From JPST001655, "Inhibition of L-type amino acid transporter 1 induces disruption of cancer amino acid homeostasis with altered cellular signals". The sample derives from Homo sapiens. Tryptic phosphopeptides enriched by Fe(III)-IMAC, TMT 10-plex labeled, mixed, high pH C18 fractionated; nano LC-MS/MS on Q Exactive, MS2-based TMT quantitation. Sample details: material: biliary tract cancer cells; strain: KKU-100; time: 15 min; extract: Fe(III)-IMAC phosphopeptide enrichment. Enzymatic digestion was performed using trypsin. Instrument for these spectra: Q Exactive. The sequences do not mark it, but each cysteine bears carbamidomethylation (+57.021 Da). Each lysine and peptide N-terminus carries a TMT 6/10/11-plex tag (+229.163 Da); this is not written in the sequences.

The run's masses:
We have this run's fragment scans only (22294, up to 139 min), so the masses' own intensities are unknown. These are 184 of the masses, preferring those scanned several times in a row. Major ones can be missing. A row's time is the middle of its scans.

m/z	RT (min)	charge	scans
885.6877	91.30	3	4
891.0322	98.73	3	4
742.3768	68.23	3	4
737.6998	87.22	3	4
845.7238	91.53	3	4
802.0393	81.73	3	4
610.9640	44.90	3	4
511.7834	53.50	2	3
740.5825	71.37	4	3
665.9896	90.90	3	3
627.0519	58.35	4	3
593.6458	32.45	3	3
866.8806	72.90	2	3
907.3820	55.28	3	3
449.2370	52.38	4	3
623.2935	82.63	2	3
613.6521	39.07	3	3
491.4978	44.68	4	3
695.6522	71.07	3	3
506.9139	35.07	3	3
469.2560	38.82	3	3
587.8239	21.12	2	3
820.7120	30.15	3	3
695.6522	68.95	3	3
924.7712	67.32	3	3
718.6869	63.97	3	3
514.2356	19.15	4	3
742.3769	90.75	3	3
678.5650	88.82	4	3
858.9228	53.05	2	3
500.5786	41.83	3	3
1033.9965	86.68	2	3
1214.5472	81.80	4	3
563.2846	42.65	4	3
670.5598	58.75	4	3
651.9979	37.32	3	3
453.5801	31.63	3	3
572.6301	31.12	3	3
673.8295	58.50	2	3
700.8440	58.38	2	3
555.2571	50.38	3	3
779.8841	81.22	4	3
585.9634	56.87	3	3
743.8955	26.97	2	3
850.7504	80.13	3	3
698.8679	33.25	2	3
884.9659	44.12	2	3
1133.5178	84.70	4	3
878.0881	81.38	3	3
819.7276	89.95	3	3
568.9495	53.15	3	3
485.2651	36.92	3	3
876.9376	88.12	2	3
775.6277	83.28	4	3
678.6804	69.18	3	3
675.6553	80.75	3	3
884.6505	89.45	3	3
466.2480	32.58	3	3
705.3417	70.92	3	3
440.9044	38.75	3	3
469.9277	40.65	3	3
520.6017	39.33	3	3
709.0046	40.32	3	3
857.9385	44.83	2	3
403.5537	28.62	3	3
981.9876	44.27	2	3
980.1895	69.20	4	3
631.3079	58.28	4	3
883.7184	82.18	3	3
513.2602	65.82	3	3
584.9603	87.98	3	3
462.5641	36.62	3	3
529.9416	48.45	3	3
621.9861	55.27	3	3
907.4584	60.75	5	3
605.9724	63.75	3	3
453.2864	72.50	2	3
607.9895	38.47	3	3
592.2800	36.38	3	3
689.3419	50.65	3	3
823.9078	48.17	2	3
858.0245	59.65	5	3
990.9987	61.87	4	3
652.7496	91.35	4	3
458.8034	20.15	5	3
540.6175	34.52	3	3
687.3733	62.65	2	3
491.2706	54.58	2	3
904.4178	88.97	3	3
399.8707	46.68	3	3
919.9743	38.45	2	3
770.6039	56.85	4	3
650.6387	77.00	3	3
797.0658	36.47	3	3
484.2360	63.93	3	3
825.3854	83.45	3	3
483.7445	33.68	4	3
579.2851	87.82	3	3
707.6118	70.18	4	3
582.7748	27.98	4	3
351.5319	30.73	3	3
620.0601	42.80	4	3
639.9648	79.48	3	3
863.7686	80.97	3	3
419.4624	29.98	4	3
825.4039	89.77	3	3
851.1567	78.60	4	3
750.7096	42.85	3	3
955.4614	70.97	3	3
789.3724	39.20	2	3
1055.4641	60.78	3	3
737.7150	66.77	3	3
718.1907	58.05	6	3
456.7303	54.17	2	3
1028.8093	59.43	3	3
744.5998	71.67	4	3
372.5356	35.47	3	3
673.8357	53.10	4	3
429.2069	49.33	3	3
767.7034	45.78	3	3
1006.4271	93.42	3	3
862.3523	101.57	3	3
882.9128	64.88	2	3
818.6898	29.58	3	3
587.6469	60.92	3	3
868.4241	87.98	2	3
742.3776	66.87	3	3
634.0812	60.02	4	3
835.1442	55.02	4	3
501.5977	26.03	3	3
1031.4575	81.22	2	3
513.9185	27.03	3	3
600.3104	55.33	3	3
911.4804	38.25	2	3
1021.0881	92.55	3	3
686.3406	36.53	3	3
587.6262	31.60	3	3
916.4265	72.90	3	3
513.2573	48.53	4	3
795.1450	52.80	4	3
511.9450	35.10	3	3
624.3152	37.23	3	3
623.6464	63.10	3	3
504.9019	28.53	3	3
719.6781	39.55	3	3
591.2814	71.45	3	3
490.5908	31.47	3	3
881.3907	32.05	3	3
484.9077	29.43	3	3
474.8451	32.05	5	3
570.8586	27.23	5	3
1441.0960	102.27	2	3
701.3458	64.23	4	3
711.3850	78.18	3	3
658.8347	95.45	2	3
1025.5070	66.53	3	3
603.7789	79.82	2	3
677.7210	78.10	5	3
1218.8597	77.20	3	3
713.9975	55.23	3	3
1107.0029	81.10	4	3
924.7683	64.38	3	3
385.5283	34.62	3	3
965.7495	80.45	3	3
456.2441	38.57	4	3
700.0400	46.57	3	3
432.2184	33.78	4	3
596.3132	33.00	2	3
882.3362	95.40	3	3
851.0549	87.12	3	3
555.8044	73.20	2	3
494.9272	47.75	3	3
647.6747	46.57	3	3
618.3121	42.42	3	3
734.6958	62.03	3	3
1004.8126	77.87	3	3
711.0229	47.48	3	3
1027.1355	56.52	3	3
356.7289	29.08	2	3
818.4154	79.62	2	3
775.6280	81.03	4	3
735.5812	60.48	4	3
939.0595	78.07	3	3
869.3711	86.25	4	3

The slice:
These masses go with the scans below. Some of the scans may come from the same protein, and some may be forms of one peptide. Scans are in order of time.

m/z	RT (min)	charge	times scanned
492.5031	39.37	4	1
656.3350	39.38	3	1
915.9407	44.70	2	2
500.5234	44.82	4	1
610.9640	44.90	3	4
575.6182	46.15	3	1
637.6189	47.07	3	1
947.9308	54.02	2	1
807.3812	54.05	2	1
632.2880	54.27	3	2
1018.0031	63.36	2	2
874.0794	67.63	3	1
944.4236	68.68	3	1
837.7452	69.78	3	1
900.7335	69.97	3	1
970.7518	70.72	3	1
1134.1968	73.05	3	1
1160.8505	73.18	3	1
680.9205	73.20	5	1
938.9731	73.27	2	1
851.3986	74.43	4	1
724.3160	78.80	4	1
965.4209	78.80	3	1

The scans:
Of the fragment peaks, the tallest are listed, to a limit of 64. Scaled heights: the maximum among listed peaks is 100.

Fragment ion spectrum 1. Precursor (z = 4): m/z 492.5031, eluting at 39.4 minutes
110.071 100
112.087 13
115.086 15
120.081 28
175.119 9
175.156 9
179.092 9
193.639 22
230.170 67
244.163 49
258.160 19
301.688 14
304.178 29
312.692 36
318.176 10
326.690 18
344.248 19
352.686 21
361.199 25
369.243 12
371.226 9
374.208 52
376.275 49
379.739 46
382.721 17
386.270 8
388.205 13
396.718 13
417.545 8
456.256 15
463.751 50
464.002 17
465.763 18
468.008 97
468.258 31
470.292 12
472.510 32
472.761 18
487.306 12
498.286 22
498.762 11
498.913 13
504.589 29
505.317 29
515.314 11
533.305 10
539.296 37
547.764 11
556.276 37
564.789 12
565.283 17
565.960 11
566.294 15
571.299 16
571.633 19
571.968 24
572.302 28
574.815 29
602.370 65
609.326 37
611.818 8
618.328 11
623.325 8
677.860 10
Putative IDs:
#1 REHS[Phospho]AFGDRPEK: almost certain
Assigned peaks:
- 110.071: H immonium
- 468.008: precursor-H3PO4⁴⁺
- 230.170: intact tag
- 602.370: y3
- 376.275: y1
- 379.739: y4²⁺
- 556.276: b8-H3PO4²⁺
- 609.326: y9-H3PO4²⁺
- 539.296: y7²⁺
- 468.258: precursor-H3PO4⁴⁺ isotope
- 574.815: y8²⁺
- 505.317: y2
- 120.081: F immonium
- 361.199: b4-H3PO4²⁺
- 193.639: b1²⁺
- 498.286: b2-NH3
- 258.160: b2²⁺
- 465.763: y6²⁺
- 326.690: b3²⁺
- 301.688: y3²⁺
- 112.087: R-NH3 immonium
- 396.718: b5-H3PO4²⁺
- 487.306: y2-H2O
- 515.314: b2
- 498.762: b7-H3PO4²⁺
- 318.176: b3-NH3²⁺
- 677.860: y10-H3PO4²⁺
- 371.226: y4-NH3²⁺
- 386.270: b1

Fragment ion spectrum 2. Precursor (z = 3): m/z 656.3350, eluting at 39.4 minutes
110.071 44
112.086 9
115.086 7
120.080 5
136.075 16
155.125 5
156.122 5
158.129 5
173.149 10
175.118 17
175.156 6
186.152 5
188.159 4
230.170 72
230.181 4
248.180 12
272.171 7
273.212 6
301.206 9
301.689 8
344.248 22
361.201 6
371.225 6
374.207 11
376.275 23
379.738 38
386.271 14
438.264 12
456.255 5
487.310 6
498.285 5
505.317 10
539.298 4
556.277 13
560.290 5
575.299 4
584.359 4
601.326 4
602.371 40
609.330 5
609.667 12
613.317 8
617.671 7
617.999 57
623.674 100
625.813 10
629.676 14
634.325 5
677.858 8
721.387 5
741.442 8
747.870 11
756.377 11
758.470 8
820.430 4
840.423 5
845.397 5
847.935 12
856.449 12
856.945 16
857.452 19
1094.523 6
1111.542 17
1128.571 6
Same neutral mass as scan 1, at another charge and at about the same time. Recurring here: that scan's b1, y1, y2, y3, y3²⁺, y4²⁺ and y7²⁺.
Putative IDs:
#1 REHS[Phospho]AFGDRPEK: almost certain
Assigned peaks:
- 623.674: precursor-H3PO4³⁺
- 230.170: intact tag
- 110.071: H immonium
- 602.371: y3
- 379.738: y4²⁺
- 376.275: y1
- 1111.542: b8-H3PO4
- 386.271: b1
- 556.277: b8-H3PO4²⁺
- 505.317: y2
- 112.086: R-NH3 immonium
- 301.689: y3²⁺
- 677.858: y10-H3PO4²⁺
- 741.442: y4-NH3
- 758.470: y4
- 487.310: y2-H2O
- 371.225: y4-NH3²⁺
- 361.201: b4-H3PO4²⁺
- 609.330: y9-H3PO4²⁺
- 498.285: b2-NH3
- 120.080: F immonium
- 721.387: b4-H3PO4
- 634.325: b9-H3PO4²⁺
- 584.359: y3-H2O
- 539.298: y7²⁺

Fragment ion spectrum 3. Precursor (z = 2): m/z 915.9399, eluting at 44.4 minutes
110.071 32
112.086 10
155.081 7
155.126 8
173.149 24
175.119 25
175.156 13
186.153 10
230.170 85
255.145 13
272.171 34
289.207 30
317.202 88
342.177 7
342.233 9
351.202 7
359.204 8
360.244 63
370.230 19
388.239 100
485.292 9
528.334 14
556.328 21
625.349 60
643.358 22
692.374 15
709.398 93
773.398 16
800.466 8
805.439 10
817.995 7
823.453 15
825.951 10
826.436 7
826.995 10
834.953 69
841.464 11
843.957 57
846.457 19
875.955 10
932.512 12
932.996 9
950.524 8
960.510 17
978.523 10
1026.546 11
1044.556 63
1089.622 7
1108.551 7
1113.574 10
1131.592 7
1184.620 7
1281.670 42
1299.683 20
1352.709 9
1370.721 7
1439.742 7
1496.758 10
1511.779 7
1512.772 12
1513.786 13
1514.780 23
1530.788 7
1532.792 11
Putative IDs:
#1 SAPASPT[Phospho]HPGLM[Oxidation]SPR: more likely than not
#2 SAPAS[Phospho]PTHPGLM[Oxidation]SPR: less likely
Localization is not certain.
Assigned peaks (first sequence):
- 388.239: b2
- 709.398: y7-CH4SO
- 317.202: b1
- 230.170: intact tag
- 360.244: a2
- 625.349: b5-H2O
- 272.171: y2
- 110.071: H immonium
- 289.207: a1
- 175.119: y1
- 643.358: b5
- 556.328: b4
- 370.230: b2-H2O
- 846.457: y8-CH4SO
- 960.510: b8-H3PO4
- 773.398: y7
- 823.453: b7-H3PO4
- 528.334: a4
- 255.145: y2-NH3
- 112.086: R-NH3 immonium
- 485.292: b3
- 359.204: y3
- 155.081: PG internal
- 342.177: y3-NH3

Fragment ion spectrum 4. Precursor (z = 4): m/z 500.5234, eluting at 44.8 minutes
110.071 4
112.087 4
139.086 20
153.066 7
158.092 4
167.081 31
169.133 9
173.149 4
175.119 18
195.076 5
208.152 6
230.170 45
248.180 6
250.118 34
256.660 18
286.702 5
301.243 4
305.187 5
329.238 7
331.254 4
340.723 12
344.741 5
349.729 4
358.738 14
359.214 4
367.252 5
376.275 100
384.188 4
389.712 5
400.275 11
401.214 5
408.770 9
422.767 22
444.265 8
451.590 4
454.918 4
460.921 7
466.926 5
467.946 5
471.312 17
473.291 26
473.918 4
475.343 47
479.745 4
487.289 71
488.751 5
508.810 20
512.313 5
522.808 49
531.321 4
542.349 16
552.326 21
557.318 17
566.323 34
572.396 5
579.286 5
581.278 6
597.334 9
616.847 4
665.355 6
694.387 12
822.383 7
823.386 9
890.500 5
Putative IDs:
#1 EKQEASES[Phospho]PVK: more likely than not
#2 EKQEAS[Phospho]ESPVK: less likely
Localization is not certain.
Assigned peaks (first sequence):
- 376.275: y1
- 487.289: b4²⁺
- 522.808: b5²⁺
- 475.343: y2
- 230.170: intact tag
- 566.323: b6²⁺
- 422.767: b3²⁺
- 557.318: b6-H2O²⁺
- 358.738: b2²⁺
- 665.355: b8-H3PO4²⁺
- 572.396: y3
- 286.702: y3²⁺
- 359.214: b1
- 349.729: b2-H2O²⁺

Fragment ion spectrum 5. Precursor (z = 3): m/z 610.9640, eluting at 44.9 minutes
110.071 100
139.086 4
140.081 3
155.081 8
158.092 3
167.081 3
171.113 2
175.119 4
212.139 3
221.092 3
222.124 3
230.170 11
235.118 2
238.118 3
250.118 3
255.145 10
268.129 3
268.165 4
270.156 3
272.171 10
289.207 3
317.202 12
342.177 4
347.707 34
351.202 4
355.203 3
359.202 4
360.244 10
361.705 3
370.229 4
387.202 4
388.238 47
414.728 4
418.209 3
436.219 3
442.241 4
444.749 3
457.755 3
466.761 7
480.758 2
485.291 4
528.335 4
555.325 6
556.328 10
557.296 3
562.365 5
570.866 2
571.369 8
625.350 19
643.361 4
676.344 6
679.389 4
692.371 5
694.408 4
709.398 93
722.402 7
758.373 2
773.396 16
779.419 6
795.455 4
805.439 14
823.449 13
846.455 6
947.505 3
Putative IDs:
#1 SAPAS[Phospho]PTHPGLM[Oxidation]SPR: more likely than not
#2 SAPASPT[Phospho]HPGLM[Oxidation]SPR: less likely
Localization is not certain.
Assigned peaks (first sequence):
- 110.071: H immonium
- 709.398: y7-CH4SO
- 388.238: b2
- 625.350: b5-H3PO4
- 773.396: y7
- 823.449: b7-H3PO4
- 317.202: b1
- 230.170: intact tag
- 272.171: y2
- 360.244: a2
- 255.145: y2-NH3
- 556.328: b4
- 155.081: PG internal
- 722.402: b6-H3PO4
- 676.344: y6
- 555.325: y5-CH4SO
- 846.455: y8-CH4SO
- 359.202: y3
- 442.241: y4-CH4SO
- 485.291: b3
- 387.202: y7²⁺
- 528.335: a4
- 175.119: y1
- 342.177: y3-NH3
- 268.165: PGL internal
- 370.229: b2-H2O
- 947.505: y9-CH4SO
- 355.203: y7-CH4SO²⁺
- 158.092: y1-NH3
- 289.207: a1
- 235.118: HP internal
- 171.113: GL internal
- 480.758: b8-H3PO4²⁺

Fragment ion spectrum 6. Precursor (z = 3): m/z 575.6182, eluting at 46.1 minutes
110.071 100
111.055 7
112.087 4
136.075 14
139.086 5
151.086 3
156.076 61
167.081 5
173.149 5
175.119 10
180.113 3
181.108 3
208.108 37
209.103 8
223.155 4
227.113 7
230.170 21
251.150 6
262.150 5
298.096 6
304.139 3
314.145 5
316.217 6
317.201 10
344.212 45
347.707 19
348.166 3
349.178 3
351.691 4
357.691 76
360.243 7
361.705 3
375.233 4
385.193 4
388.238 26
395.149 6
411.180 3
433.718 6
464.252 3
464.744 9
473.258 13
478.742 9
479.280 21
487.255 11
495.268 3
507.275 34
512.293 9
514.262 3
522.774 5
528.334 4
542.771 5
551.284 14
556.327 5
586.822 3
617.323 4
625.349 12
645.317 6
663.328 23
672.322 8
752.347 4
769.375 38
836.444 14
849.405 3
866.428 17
Putative IDs:
#1 SAPAS[Phospho]PNHAGVLSAH: almost certain
Assigned peaks:
- 110.071: H immonium
- 156.076: y1
- 388.238: b2
- 230.170: intact tag
- 836.444: b7-H3PO4
- 551.284: b10-H3PO4²⁺
- 625.349: b5-H3PO4
- 487.255: b8-H3PO4²⁺
- 317.201: b1
- 209.103: y2-H2O
- 227.113: y2
- 360.243: a2
- 522.774: b9-H3PO4²⁺
- 314.145: y3
- 556.327: b4
- 528.334: a4

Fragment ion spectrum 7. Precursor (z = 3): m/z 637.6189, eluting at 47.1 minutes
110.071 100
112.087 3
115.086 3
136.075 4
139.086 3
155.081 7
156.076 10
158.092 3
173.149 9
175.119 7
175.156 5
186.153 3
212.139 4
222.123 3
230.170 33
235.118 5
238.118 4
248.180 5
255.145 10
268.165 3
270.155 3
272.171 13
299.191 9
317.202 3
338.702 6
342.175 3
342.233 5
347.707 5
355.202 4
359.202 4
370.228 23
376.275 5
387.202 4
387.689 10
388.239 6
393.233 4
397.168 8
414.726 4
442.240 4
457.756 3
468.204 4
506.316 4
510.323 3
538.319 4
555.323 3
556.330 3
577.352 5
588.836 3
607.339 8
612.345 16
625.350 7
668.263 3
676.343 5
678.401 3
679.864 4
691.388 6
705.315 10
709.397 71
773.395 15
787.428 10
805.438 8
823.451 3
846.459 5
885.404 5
Putative IDs:
#1 SAPAS[Phospho]PT[Phospho]HPGLM[Oxidation]SPR: more likely than not
#2 S[Phospho]APASPT[Phospho]HPGLM[Oxidation]SPR: less likely
Localization is not certain.
Assigned peaks (first sequence):
- 110.071: H immonium
- 709.397: y7-CH4SO
- 230.170: intact tag
- 370.228: b2-H2O
- 612.345: y6-CH4SO
- 773.395: y7
- 272.171: y2
- 255.145: y2-NH3
- 705.315: b5-H2O
- 175.119: y1
- 625.350: b5-H3PO4
- 388.239: b2
- 676.343: y6
- 846.459: y8-CH4SO
- 387.202: y7²⁺
- 355.202: y7-CH4SO²⁺
- 442.240: y4-CH4SO
- 538.319: b4-H2O
- 359.202: y3
- 556.330: b4
- 112.087: R-NH3 immonium
- 317.202: b1
- 342.175: y3-NH3
- 268.165: PGL internal
- 555.323: y5-CH4SO
- 158.092: y1-NH3

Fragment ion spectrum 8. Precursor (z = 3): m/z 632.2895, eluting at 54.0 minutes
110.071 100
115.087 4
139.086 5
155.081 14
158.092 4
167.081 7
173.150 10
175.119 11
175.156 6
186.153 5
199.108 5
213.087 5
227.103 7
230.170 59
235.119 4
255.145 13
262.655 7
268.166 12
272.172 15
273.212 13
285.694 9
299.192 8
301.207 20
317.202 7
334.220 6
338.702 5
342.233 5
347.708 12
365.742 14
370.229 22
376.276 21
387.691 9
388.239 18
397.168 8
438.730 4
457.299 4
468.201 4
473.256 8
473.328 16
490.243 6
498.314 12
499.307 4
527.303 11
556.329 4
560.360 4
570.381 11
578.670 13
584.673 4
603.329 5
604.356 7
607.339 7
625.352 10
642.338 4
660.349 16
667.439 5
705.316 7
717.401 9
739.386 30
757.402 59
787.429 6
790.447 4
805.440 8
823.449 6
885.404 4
Putative IDs:
#1 SAPAS[Phospho]PT[Phospho]HPGLMSPR: almost certain
Assigned peaks:
- 110.071: H immonium
- 757.402: y7
- 230.170: intact tag
- 739.386: y7-H2O
- 370.229: b2-H2O
- 388.239: b2
- 660.349: y6
- 272.172: y2
- 155.081: PG internal
- 255.145: y2-NH3
- 268.166: PGL internal
- 175.119: y1
- 625.352: b5-H3PO4
- 317.202: b1
- 705.316: b5-H2O
- 490.243: y4
- 603.329: y5
- 438.730: y8-H2O²⁺
- 642.338: y6-H2O
- 457.299: a3
- 235.119: HP internal
- 158.092: y1-NH3
- 556.329: b4

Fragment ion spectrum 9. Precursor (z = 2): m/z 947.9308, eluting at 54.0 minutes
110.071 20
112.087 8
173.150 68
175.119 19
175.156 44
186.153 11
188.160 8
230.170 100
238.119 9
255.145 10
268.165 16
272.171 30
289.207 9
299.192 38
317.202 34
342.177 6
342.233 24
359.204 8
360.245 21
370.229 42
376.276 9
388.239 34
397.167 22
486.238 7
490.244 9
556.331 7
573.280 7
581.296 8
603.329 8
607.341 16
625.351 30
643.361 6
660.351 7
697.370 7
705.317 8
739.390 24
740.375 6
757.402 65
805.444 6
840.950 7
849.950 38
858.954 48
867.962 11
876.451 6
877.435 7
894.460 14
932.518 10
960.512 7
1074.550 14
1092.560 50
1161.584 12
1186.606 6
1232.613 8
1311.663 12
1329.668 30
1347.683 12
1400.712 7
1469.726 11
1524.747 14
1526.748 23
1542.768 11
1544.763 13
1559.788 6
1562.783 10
Same neutral mass as scan 8, in a different charge state and at about the same time. A modification may sit on another residue here, which would move the fragments between the two sites. Recurring here: scan 8's y1, y2, y4, y5, y6 and y7.
Putative IDs:
#1 S[Phospho]APAS[Phospho]PTHPGLMSPR: more likely than not
#2 S[Phospho]APASPT[Phospho]HPGLMSPR: less likely
Localization is not certain.
Assigned peaks (first sequence):
- 230.170: intact tag
- 757.402: y7
- 1092.560: y10
- 370.229: b2-H3PO4
- 272.171: y2
- 1329.668: y13-H3PO4
- 739.390: y7-H2O
- 397.167: b1
- 110.071: H immonium
- 175.119: y1
- 268.165: PGL internal
- 894.460: y8
- 1074.550: y10-H2O
- 1161.584: y11-H3PO4
- 255.145: y2-NH3
- 490.244: y4
- 581.296: y11-H3PO4²⁺
- 1232.613: y12-H3PO4
- 112.087: R-NH3 immonium
- 359.204: y3
- 705.317: b5-H3PO4
- 603.329: y5
- 1400.712: y14-H3PO4
- 877.435: y8-NH3
- 486.238: PGLMS internal
- 660.351: y6
- 876.451: y8-H2O
- 740.375: y7-NH3
- 342.177: y3-NH3

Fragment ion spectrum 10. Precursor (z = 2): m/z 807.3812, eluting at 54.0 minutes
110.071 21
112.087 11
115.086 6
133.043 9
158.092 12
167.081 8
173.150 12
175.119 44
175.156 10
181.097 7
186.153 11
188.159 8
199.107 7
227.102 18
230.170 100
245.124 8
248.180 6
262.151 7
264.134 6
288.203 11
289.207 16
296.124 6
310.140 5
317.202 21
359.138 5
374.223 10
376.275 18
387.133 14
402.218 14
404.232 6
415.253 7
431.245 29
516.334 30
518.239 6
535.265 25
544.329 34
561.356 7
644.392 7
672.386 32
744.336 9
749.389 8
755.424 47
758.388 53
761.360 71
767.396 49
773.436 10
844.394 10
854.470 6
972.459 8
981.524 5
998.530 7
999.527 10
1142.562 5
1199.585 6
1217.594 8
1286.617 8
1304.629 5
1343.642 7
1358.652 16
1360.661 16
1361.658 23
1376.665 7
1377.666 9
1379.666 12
Putative IDs:
#1 SGGLQT[Phospho]PECLSR: almost certain
Assigned peaks:
- 230.170: intact tag
- 761.360: y6
- 758.388: precursor-H3PO4²⁺
- 755.424: b6-H3PO4
- 175.119: y1
- 544.329: b4
- 672.386: b5
- 516.334: a4
- 431.245: b3
- 535.265: y4
- 317.202: b1
- 227.102: PE internal
- 289.207: a1
- 387.133: PEC internal
- 158.092: y1-NH3
- 112.087: R-NH3 immonium
- 374.223: b2
- 844.394: y7-H3PO4
- 133.043: C(cam) immonium
- 744.336: y6-NH3
- 245.124: y2-NH3
- 972.459: y8-H3PO4
- 262.151: y2
- 644.392: a5
- 199.107: PE-CO internal
- 518.239: y4-NH3
- 1199.585: y11-H3PO4
- 981.524: b8-H3PO4
- 1142.562: y10-H3PO4

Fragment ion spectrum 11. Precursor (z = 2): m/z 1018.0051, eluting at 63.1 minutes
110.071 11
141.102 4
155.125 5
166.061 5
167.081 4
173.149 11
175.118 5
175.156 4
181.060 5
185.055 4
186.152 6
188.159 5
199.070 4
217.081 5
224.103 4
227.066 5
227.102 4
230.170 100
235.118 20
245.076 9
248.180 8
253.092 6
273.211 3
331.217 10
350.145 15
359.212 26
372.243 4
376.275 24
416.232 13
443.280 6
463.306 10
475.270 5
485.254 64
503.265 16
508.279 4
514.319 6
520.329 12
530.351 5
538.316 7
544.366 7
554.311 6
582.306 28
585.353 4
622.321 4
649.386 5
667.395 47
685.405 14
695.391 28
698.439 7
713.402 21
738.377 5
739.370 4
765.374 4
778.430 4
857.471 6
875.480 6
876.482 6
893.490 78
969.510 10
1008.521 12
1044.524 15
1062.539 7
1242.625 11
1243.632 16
Putative IDs:
#1 EGS[Phospho]PIPHDPEFGSK: almost certain
Assigned peaks:
- 230.170: intact tag
- 893.490: y6
- 485.254: b3-H3PO4
- 667.395: y4
- 582.306: b4-H3PO4
- 695.391: b5-H3PO4
- 359.212: b1
- 376.275: y1
- 235.118: PH internal
- 1243.632: y9 isotope
- 1044.524: b8-H3PO4
- 350.145: PHD internal
- 416.232: b2
- 1008.521: y7
- 520.329: y3
- 1242.625: y9
- 110.071: H immonium
- 463.306: y2
- 331.217: a1
- 253.092: HD internal
- 876.482: y6-H2O isotope
- 875.480: y6-H2O
- 649.386: y4-H2O
- 227.102: PE internal
- 778.430: y5-H2O

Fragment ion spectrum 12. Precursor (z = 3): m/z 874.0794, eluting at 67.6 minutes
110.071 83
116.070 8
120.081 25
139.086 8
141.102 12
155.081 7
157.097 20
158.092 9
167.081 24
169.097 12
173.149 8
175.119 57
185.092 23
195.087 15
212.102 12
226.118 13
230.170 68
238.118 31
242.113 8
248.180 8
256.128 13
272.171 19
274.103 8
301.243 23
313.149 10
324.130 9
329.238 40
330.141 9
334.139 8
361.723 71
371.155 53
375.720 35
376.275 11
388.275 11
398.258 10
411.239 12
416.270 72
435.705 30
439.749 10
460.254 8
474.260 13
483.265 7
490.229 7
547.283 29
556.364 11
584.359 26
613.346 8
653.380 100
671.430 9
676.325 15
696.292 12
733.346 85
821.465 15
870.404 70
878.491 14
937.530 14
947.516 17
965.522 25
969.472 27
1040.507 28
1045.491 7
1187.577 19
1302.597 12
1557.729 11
Putative IDs:
#1 VSPAS[Phospho]PAGSPSADFAVHGESLGDR: almost certain
Assigned peaks:
- 653.380: b5-H3PO4
- 733.346: y7
- 110.071: H immonium
- 416.270: b2
- 870.404: y8
- 230.170: intact tag
- 175.119: y1
- 371.155: PSAD internal
- 329.238: b1
- 238.118: SPA-H2O internal
- 435.705: y8²⁺
- 547.283: y5
- 1040.507: y10
- 969.472: y9
- 584.359: b4
- 120.081: F immonium
- 965.522: b9-H3PO4
- 167.081: SP-H2O internal
- 185.092: SP internal
- 301.243: a1
- 157.097: SP-CO internal
- 1187.577: y11
- 195.087: HG internal
- 821.465: b7-H3PO4
- 676.325: y6
- 878.491: b8-H3PO4
- 226.118: PAG internal
- 256.128: SPA internal
- 141.102: PA-CO internal
- 169.097: PA internal
- 1302.597: y12
- 556.364: a4
- 1557.729: y15
- 388.275: a2
- 313.149: PAGS internal
- 398.258: b2-H2O
- 324.130: HGE internal
- 158.092: y1-NH3
- 330.141: y3-NH3
- 334.139: ADF internal
- 460.254: y4
- 274.103: SAD internal
- 242.113: GSP internal
- 1045.491: b9-H2O

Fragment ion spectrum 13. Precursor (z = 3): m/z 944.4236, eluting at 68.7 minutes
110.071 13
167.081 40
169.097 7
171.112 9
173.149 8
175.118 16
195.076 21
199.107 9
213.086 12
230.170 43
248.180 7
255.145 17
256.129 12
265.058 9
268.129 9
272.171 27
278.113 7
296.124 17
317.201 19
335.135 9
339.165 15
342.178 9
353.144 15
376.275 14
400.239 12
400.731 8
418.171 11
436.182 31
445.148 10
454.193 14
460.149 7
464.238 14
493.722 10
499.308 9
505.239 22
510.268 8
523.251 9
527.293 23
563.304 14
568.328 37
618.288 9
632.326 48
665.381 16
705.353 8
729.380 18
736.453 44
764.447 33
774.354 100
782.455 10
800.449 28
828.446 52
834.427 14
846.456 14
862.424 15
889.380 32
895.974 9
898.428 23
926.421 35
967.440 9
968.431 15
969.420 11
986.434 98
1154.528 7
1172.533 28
Putative IDs:
#1 SM[Oxidation]VSPVPS[Phospho]PT[Phospho]GTISVPN[Deamidated]SCPASPR: highly likely
Assigned peaks:
- 774.354: y7
- 986.434: y9
- 828.446: b6-H2O
- 632.326: b4-H2O
- 230.170: intact tag
- 889.380: y8
- 1172.533: y11
- 272.171: y2
- 527.293: y5
- 317.201: b1
- 729.380: b5-H2O
- 255.145: y2-NH3
- 175.118: y1
- 968.431: y9-H2O
- 563.304: b3
- 846.456: b6
- 464.238: b2
- 256.129: PAS internal
- 400.239: b2-CH4SO
- 213.086: PN[Deamidated] internal
- 782.455: b6-CH4SO
- 493.722: y9²⁺
- 265.058: PS[Phospho] internal
- 499.308: b3-CH4SO
- 342.178: y3-NH3
- 510.268: y5-NH3
- 1154.528: y11-H2O
- 460.149: PN[Deamidated]SC internal
- 169.097: PA internal

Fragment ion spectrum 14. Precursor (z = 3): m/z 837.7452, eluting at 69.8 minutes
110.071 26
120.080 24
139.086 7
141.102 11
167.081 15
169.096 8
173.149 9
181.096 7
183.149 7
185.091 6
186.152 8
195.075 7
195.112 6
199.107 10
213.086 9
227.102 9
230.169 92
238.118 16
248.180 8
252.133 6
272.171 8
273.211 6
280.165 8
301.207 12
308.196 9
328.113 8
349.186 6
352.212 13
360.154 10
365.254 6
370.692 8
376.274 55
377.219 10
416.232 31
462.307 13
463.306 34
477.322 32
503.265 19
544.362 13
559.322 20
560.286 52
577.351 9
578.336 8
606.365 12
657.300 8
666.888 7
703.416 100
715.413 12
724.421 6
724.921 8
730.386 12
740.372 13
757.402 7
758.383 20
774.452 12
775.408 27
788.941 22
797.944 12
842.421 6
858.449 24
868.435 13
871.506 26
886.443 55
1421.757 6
Putative IDs:
#1 ADSGPTQPPLS[Phospho]LS[Phospho]PAPETK: almost certain
Assigned peaks:
- 703.416: y4
- 230.169: intact tag
- 376.274: y1
- 886.443: b7
- 560.286: b4
- 477.322: y2
- 416.232: b2
- 871.506: y6
- 858.449: a7
- 758.383: b6
- 503.265: b3
- 740.372: b6-H2O
- 868.435: b7-H2O
- 352.212: y4²⁺
- 730.386: a6
- 301.207: b1
- 606.365: y3
- 774.452: y5
- 141.102: PA-CO internal
- 199.107: PT internal
- 308.196: PPL internal
- 227.102: PE internal
- 169.096: PA internal
- 181.096: PT-H2O internal
- 273.211: a1
- 195.112: PP internal

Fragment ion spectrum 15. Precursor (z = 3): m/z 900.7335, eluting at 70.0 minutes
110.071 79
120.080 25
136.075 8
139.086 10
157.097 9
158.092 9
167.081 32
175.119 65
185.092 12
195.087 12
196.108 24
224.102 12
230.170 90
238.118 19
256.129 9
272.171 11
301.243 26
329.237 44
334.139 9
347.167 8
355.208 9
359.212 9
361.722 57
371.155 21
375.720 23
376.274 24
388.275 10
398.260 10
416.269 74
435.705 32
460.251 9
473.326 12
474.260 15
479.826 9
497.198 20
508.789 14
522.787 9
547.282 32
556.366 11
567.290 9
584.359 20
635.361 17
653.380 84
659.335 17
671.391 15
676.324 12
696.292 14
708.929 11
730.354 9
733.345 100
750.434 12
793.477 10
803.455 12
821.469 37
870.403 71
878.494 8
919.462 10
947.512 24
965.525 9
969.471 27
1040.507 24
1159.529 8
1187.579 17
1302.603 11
Compared with scan 12, this peptide measures about 79.96 Da heavier. Shared peaks include that scan's y6, y7, y8, y8²⁺, y9, y10, y11 and y12.
Putative IDs:
#1 VSPAS[Phospho]PAGSPS[Phospho]ADFAVHGESLGDR: more likely than not
#2 VSPAS[Phospho]PAGS[Phospho]PSADFAVHGESLGDR: less likely
#3 VSPASPAGS[Phospho]PS[Phospho]ADFAVHGESLGDR: less likely
Localization is not certain.
Assigned peaks (first sequence):
- 733.345: y7
- 230.170: intact tag
- 653.380: b5-H3PO4
- 110.071: H immonium
- 416.269: b2
- 870.403: y8
- 175.119: y1
- 329.237: b1
- 821.469: b7-H3PO4
- 547.282: y5
- 435.705: y8²⁺
- 167.081: SP-H2O internal
- 969.471: y9
- 301.243: a1
- 120.080: F immonium
- 1040.507: y10
- 584.359: b4
- 238.118: SPA-H2O internal
- 1187.579: y11
- 676.324: y6
- 195.087: HG internal
- 185.092: SP internal
- 750.434: b6-H3PO4
- 1302.603: y12
- 556.366: a4
- 388.275: a2
- 398.260: b2-H2O
- 157.097: SP-CO internal
- 334.139: ADF internal
- 158.092: y1-NH3
- 965.525: b9-H3PO4
- 460.251: y4
- 256.129: SPA internal
- 347.167: y3
- 878.494: b8-H3PO4

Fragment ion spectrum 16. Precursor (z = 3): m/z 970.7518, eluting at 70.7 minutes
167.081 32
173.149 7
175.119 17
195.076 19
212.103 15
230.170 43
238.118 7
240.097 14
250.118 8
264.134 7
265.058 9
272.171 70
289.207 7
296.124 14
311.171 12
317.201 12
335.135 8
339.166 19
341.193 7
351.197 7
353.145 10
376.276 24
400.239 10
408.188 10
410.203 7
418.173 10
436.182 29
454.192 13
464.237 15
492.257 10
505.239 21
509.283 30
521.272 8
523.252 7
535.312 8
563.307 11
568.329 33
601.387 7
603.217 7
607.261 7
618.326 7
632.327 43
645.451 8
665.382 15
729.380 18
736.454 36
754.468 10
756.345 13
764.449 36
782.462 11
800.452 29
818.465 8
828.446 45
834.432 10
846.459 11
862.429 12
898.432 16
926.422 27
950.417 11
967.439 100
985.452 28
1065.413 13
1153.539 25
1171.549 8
Against scan 13, this peptide measures about 78.98 Da heavier. The peaks in common include scan 13's b1, b2, b3, y1 and y2. Shifted by that mass: scan 13's y9 to 1065.413.
Putative IDs:
#1 SM[Oxidation]VS[Phospho]PVPS[Phospho]PTGTISVPNSCPAS[Phospho]PR: more likely than not
#2 SM[Oxidation]VS[Phospho]PVPSPTGT[Phospho]ISVPNSCPAS[Phospho]PR: less likely
#3 SM[Oxidation]VS[Phospho]PVPSPT[Phospho]GTISVPNSCPAS[Phospho]PR: less likely
Localization is not certain.
Assigned peaks (first sequence):
- 967.439: y9-H3PO4
- 272.171: y2
- 828.446: b6-H3PO4
- 632.327: b4-H3PO4
- 230.170: intact tag
- 509.283: y5-H3PO4
- 926.422: b6
- 1153.539: y11-H3PO4
- 729.380: b5-H3PO4
- 175.119: y1
- 898.432: a6
- 212.103: PN internal
- 464.237: b2
- 1065.413: y9
- 756.345: y7-H3PO4
- 862.429: b6-CH4SO
- 317.201: b1
- 311.171: VPN internal
- 563.307: b3
- 400.239: b2-CH4SO
- 265.058: S[Phospho]P internal
- 535.312: a3
- 289.207: a1
- 607.261: y5
- 341.193: y3-H3PO4

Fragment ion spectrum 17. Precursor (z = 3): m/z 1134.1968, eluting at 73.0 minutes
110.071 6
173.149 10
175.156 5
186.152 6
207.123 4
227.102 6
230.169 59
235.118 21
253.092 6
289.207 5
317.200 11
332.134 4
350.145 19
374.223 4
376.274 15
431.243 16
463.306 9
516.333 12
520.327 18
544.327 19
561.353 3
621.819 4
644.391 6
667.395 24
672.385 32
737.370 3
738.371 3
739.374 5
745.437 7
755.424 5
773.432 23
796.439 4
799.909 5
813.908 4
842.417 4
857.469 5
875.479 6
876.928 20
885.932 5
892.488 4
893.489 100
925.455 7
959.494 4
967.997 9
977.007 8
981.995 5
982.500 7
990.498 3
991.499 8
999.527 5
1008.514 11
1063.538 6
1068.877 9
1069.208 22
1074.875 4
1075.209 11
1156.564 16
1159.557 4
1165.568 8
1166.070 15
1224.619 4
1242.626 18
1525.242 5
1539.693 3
Compared with scan 11, the neutral mass is about 1365.57 Da heavier. The peaks in common include scan 11's y1, y2, y3, y4, y6, y7 and y9.
Putative IDs:
#1 SGGLQTPECLS[Phospho]REGS[Phospho]PIPHDPEFGSK: almost certain
Assigned peaks:
- 893.489: y6
- 230.169: intact tag
- 672.385: b5
- 667.395: y4
- 773.432: b6
- 235.118: PH internal
- 544.327: b4
- 350.145: PHD internal
- 1242.626: y9
- 520.327: y3
- 431.243: b3
- 376.274: y1
- 516.333: a4
- 317.200: b1
- 1008.514: y7
- 463.306: y2
- 745.437: a6
- 982.500: b8-NH3
- 227.102: PE internal
- 110.071: H immonium
- 875.479: y6-H2O
- 644.391: a5
- 253.092: HD internal
- 289.207: a1
- 999.527: b8
- 755.424: b6-H2O
- 374.223: b2
- 621.819: y9²⁺
- 1224.619: y9-H2O
- 207.123: PH-CO internal
- 796.439: y5
- 842.417: b14-H3PO4²⁺
- 1159.557: b9
- 813.908: b13-H3PO4²⁺
- 990.498: y7-H2O

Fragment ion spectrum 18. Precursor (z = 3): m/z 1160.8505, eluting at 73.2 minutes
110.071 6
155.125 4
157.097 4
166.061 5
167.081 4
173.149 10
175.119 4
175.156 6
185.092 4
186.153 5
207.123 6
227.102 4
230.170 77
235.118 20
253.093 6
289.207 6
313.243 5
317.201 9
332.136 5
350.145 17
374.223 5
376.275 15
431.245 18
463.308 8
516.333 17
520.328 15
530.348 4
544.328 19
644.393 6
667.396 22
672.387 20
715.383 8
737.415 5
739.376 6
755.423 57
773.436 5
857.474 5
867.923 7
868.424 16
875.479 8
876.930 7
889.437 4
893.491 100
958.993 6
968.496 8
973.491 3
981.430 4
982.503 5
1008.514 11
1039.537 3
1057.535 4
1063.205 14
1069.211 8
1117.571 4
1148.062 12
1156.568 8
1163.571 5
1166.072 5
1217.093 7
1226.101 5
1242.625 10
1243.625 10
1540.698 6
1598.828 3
Putative IDs:
#1 SGGLQT[Phospho]PECLS[Phospho]REGS[Phospho]PIPHDPEFGSK: less likely
Assigned peaks:
- 893.491: y6
- 230.170: intact tag
- 755.423: b6-H3PO4
- 667.396: y4
- 672.387: b5
- 235.118: PH internal
- 544.328: b4
- 431.245: b3
- 350.145: PHD internal
- 516.333: a4
- 520.328: y3
- 376.275: y1
- 1008.514: y7
- 1243.625: y9 isotope
- 1242.625: y9
- 317.201: b1
- 875.479: y6-H2O
- 463.308: y2
- 207.123: PH-CO internal
- 110.071: H immonium
- 253.093: HD internal
- 644.393: a5
- 289.207: a1
- 374.223: b2
- 227.102: PE internal

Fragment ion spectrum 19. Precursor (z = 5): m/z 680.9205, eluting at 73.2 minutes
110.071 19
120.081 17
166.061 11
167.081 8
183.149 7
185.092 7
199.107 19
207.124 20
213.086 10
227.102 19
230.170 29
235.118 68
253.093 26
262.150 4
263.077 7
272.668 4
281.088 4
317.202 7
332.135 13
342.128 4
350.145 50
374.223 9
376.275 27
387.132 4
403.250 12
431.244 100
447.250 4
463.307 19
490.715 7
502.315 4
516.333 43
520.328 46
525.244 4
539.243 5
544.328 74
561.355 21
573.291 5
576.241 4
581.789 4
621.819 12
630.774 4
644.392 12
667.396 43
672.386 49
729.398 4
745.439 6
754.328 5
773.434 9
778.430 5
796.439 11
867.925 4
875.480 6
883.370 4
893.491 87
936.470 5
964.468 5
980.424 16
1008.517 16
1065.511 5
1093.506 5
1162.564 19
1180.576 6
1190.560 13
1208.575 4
Same neutral mass as scan 17, at another charge and at about the same time. Recurring here: scan 17's y1, y2, y3, y4, y5, y6, y7 and y9²⁺.
Putative IDs:
#1 SGGLQTPECLS[Phospho]REGS[Phospho]PIPHDPEFGSK: more likely than not
#2 SGGLQT[Phospho]PECLSREGS[Phospho]PIPHDPEFGSK: less likely
#3 SGGLQT[Phospho]PECLS[Phospho]REGSPIPHDPEFGSK: less likely
Localization is not certain.
Assigned peaks (first sequence):
- 431.244: b3
- 893.491: y6
- 544.328: b4
- 235.118: PH internal
- 350.145: PHD internal
- 672.386: b5
- 520.328: y3
- 667.396: y4
- 516.333: a4
- 230.170: intact tag
- 376.275: y1
- 253.093: HD internal
- 207.124: PH-CO internal
- 199.107: TP internal
- 227.102: PE internal
- 110.071: H immonium
- 463.307: y2
- 120.081: F immonium
- 1008.517: y7
- 644.392: a5
- 621.819: y9²⁺
- 403.250: a3
- 796.439: y5
- 213.086: DP internal
- 374.223: b2
- 773.434: b6
- 185.092: DP-CO internal
- 317.202: b1
- 263.077: LS[Phospho]-H2O internal
- 875.480: y6-H2O
- 745.439: a6
- 778.430: y5-H2O
- 573.291: y8²⁺
- 447.250: y6²⁺
- 576.241: PHDPE internal
- 342.128: DPE internal
- 281.088: LS[Phospho] internal
- 387.132: PEC internal
- 502.315: y3-H2O

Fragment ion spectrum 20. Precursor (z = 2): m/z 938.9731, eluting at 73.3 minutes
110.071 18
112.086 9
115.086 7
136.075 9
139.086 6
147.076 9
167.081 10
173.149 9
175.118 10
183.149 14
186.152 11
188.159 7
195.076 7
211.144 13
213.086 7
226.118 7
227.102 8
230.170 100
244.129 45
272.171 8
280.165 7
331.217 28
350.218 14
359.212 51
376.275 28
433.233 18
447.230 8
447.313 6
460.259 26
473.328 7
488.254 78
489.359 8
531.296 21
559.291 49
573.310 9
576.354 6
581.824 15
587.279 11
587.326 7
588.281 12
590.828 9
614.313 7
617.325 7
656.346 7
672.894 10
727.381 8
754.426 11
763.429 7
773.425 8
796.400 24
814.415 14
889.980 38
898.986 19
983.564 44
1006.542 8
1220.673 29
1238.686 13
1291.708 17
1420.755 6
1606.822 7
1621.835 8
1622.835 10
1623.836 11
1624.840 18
Putative IDs:
#1 EEAPAS[Phospho]PLRPLYPQ: almost certain
Assigned peaks:
- 230.170: intact tag
- 488.254: b2
- 359.212: b1
- 559.291: b3
- 244.129: y2
- 983.564: y8
- 889.980: precursor-H3PO4²⁺
- 1220.673: y11-H3PO4
- 331.217: a1
- 460.259: a2
- 796.400: b6-H3PO4
- 531.296: a3
- 1291.708: y12-H3PO4
- 581.824: b9-H3PO4²⁺
- 183.149: PL-CO internal
- 211.144: PL internal
- 112.086: R-NH3 immonium
- 147.076: y1
- 136.075: Y immonium
- 727.381: b5
- 1006.542: b8-H3PO4
- 773.425: y6
- 227.102: y2-NH3
- 656.346: b4
- 226.118: y2-H2O
- 617.325: y5
- 1420.755: y13-H3PO4

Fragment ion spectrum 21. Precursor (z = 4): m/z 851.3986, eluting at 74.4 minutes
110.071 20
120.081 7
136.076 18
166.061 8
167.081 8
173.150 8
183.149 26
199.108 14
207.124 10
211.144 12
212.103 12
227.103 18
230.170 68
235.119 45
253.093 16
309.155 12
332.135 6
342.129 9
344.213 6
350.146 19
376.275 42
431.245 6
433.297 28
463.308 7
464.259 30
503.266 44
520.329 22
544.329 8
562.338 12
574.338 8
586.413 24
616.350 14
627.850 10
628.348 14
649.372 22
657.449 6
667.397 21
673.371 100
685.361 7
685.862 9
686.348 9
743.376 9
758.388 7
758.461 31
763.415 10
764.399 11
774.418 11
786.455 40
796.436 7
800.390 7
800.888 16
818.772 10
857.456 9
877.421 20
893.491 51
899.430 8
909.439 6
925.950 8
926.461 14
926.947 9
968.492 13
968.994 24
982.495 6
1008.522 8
Putative IDs:
#1 SGGLQ[Deamidated]T[Phospho]PECLS[Phospho]REGSPIPHDPEFGSK isolated at M+1: about even
#2 SGGLQT[Phospho]PECLSREGS[Phospho]PIPHDPEFGSK isolated at M+2: less likely
#3 SGGLQT[Phospho]PECLS[Phospho]REGSPIPHDPEFGSK isolated at M+2: less likely
Assigned peaks (first sequence):
- 673.371: b5
- 230.170: intact tag
- 893.491: y6
- 376.275: y1
- 520.329: y3
- 667.397: y4
- 110.071: H immonium
- 350.146: PHD internal
- 342.129: DPE internal
- 1008.522: y7
- 544.329: b4
- 120.081: F immonium
- 463.308: y2
- 796.436: y5
- 431.245: b3
- 982.495: b8-H3PO4

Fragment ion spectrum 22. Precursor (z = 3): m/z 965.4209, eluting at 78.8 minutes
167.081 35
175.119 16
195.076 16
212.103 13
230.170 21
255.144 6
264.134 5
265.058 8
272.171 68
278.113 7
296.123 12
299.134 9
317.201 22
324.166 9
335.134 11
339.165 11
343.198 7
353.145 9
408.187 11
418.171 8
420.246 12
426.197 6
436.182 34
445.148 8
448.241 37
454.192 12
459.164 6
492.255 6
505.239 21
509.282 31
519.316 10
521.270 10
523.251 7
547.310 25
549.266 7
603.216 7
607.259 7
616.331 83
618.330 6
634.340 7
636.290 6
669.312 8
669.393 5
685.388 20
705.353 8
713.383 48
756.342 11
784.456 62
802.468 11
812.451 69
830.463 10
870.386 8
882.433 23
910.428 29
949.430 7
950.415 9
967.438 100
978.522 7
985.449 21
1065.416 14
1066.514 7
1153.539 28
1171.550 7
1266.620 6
Relative to scan 13, this peptide measures about 62.99 Da heavier. Recurring here: scan 13's b1, y1 and y2.
Putative IDs:
#1 SMVS[Phospho]PVPS[Phospho]PTGTISVPNSCPAS[Phospho]PR: more likely than not
#2 SMVS[Phospho]PVPSPTGT[Phospho]ISVPNSCPAS[Phospho]PR: less likely
#3 SMVS[Phospho]PVPSPT[Phospho]GTISVPNSCPAS[Phospho]PR: less likely
Localization is not certain.
Assigned peaks (first sequence):
- 967.438: y9-H3PO4
- 616.331: b4-H3PO4
- 812.451: b6-H3PO4
- 272.171: y2
- 713.383: b5-H3PO4
- 448.241: b2
- 509.282: y5-H3PO4
- 910.428: b6
- 1153.539: y11-H3PO4
- 547.310: b3
- 882.433: a6
- 317.201: b1
- 230.170: intact tag
- 175.119: y1
- 1065.416: y9
- 212.103: PN internal
- 420.246: a2
- 756.342: y7-H3PO4
- 519.316: a3
- 299.134: PNS internal
- 870.386: y8-H3PO4
- 669.312: y6-H3PO4
- 265.058: S[Phospho]P internal
- 1066.514: y10-H3PO4
- 607.259: y5
- 1266.620: y12-H3PO4
- 255.144: y2-NH3
- 459.164: PNSC internal

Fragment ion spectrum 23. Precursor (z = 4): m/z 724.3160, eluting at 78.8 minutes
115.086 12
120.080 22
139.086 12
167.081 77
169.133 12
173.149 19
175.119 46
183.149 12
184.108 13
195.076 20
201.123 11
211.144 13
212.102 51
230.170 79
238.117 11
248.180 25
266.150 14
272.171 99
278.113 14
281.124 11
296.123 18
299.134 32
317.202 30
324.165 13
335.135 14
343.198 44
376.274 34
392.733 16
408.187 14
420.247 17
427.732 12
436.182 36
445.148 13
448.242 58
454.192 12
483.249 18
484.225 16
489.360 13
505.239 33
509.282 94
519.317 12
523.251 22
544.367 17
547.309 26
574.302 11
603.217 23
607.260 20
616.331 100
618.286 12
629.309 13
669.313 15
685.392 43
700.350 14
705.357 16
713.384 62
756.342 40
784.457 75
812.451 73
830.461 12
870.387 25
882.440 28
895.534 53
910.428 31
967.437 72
Compared with scan 13, this peptide measures about 62.99 Da heavier. Shared peaks include scan 13's b1, y1 and y2.
Putative IDs:
#1 SMVS[Phospho]PVPS[Phospho]PTGTISVPNSCPAS[Phospho]PR: more likely than not
#2 SMVS[Phospho]PVPSPTGTIS[Phospho]VPNSCPAS[Phospho]PR: less likely
#3 SMVS[Phospho]PVPSPTGT[Phospho]ISVPNSCPAS[Phospho]PR: less likely
#4 SMVS[Phospho]PVPSPT[Phospho]GTISVPNSCPAS[Phospho]PR: less likely
Localization is not certain.
Assigned peaks (first sequence):
- 616.331: b4-H3PO4
- 272.171: y2
- 509.282: y5-H3PO4
- 230.170: intact tag
- 812.451: b6-H3PO4
- 967.437: y9-H3PO4
- 713.384: b5-H3PO4
- 448.242: b2
- 212.102: PN internal
- 175.119: y1
- 756.342: y7-H3PO4
- 299.134: PNS internal
- 910.428: b6
- 317.202: b1
- 882.440: a6
- 547.309: b3
- 870.387: y8-H3PO4
- 607.260: y5
- 420.247: a2
- 484.225: y9-H3PO4²⁺
- 669.313: y6-H3PO4
- 184.108: PN-CO internal
- 519.317: a3
- 281.124: PNS-H2O internal
- 201.123: IS internal

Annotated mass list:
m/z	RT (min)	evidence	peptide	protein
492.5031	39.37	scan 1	REHS[Phospho]AFGDRPEK	SEC16A
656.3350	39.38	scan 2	REHS[Phospho]AFGDRPEK	SEC16A
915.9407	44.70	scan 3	SAPASPT[Phospho]HPGLM[Oxidation]SPR (site uncertain)	FOXK1
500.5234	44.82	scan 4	EKQEASES[Phospho]PVK (site uncertain)	FOXK2
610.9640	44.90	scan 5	SAPAS[Phospho]PTHPGLM[Oxidation]SPR (site uncertain)	FOXK1
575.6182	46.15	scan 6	SAPAS[Phospho]PNHAGVLSAH	FOXK2
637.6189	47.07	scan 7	SAPAS[Phospho]PT[Phospho]HPGLM[Oxidation]SPR (site uncertain)	FOXK1
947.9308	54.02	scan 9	S[Phospho]APAS[Phospho]PTHPGLMSPR (site uncertain)	FOXK1
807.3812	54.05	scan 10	SGGLQT[Phospho]PECLSR	FOXK1
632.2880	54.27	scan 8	SAPAS[Phospho]PT[Phospho]HPGLMSPR	FOXK1
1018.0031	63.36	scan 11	EGS[Phospho]PIPHDPEFGSK	FOXK1
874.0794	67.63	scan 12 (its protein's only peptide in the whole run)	VSPAS[Phospho]PAGSPSADFAVHGESLGDR	ENTR1 (rests on one peptide)
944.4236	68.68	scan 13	SM[Oxidation]VSPVPS[Phospho]PT[Phospho]GTISVPN[Deamidated]SCPASPR	FOXK1
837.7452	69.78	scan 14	ADSGPTQPPLS[Phospho]LS[Phospho]PAPETK	SEC16A
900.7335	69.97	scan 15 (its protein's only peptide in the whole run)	VSPAS[Phospho]PAGSPS[Phospho]ADFAVHGESLGDR (site uncertain)	ENTR1 (rests on one peptide)
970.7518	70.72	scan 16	SM[Oxidation]VS[Phospho]PVPS[Phospho]PTGTISVPNSCPAS[Phospho]PR (site uncertain)	FOXK1
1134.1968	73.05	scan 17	SGGLQTPECLS[Phospho]REGS[Phospho]PIPHDPEFGSK	FOXK1
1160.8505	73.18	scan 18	SGGLQT[Phospho]PECLS[Phospho]REGS[Phospho]PIPHDPEFGSK (only a guess)	FOXK1, if the peptide is right
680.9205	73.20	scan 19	SGGLQTPECLS[Phospho]REGS[Phospho]PIPHDPEFGSK (site uncertain)	FOXK1
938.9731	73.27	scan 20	EEAPAS[Phospho]PLRPLYPQ	FOXK1
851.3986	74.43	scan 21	SGGLQ[Deamidated]T[Phospho]PECLS[Phospho]REGSPIPHDPEFGSK isolated at M+1 (modification uncertain)	FOXK1
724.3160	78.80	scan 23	SMVS[Phospho]PVPS[Phospho]PTGTISVPNSCPAS[Phospho]PR (site uncertain)	FOXK1
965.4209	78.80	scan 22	SMVS[Phospho]PVPS[Phospho]PTGTISVPNSCPAS[Phospho]PR (site uncertain)	FOXK1

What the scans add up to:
- Scans 1, 2 and 14: 2 peptides of Protein transport protein Sec16A (SEC16A, O15027). These scans cover residues 1302-1313 and 2071-2089 of its 2357 residues.
- Scans 3, 5, 7, 8, 9, 10, 11, 13, 16, 17, 19, 20, 21, 22 and 23: 6 peptides of Forkhead box protein K1 (FOXK1, P85037). These scans cover residues 208-221, 236-259 and 416-456 of its 733 residues. Scan 18 may belong here too.
- Scans 4 and 6: 2 peptides of Forkhead box protein K2 (FOXK2, Q01167). These scans cover residues 163-173 and 369-383 of its 660 residues.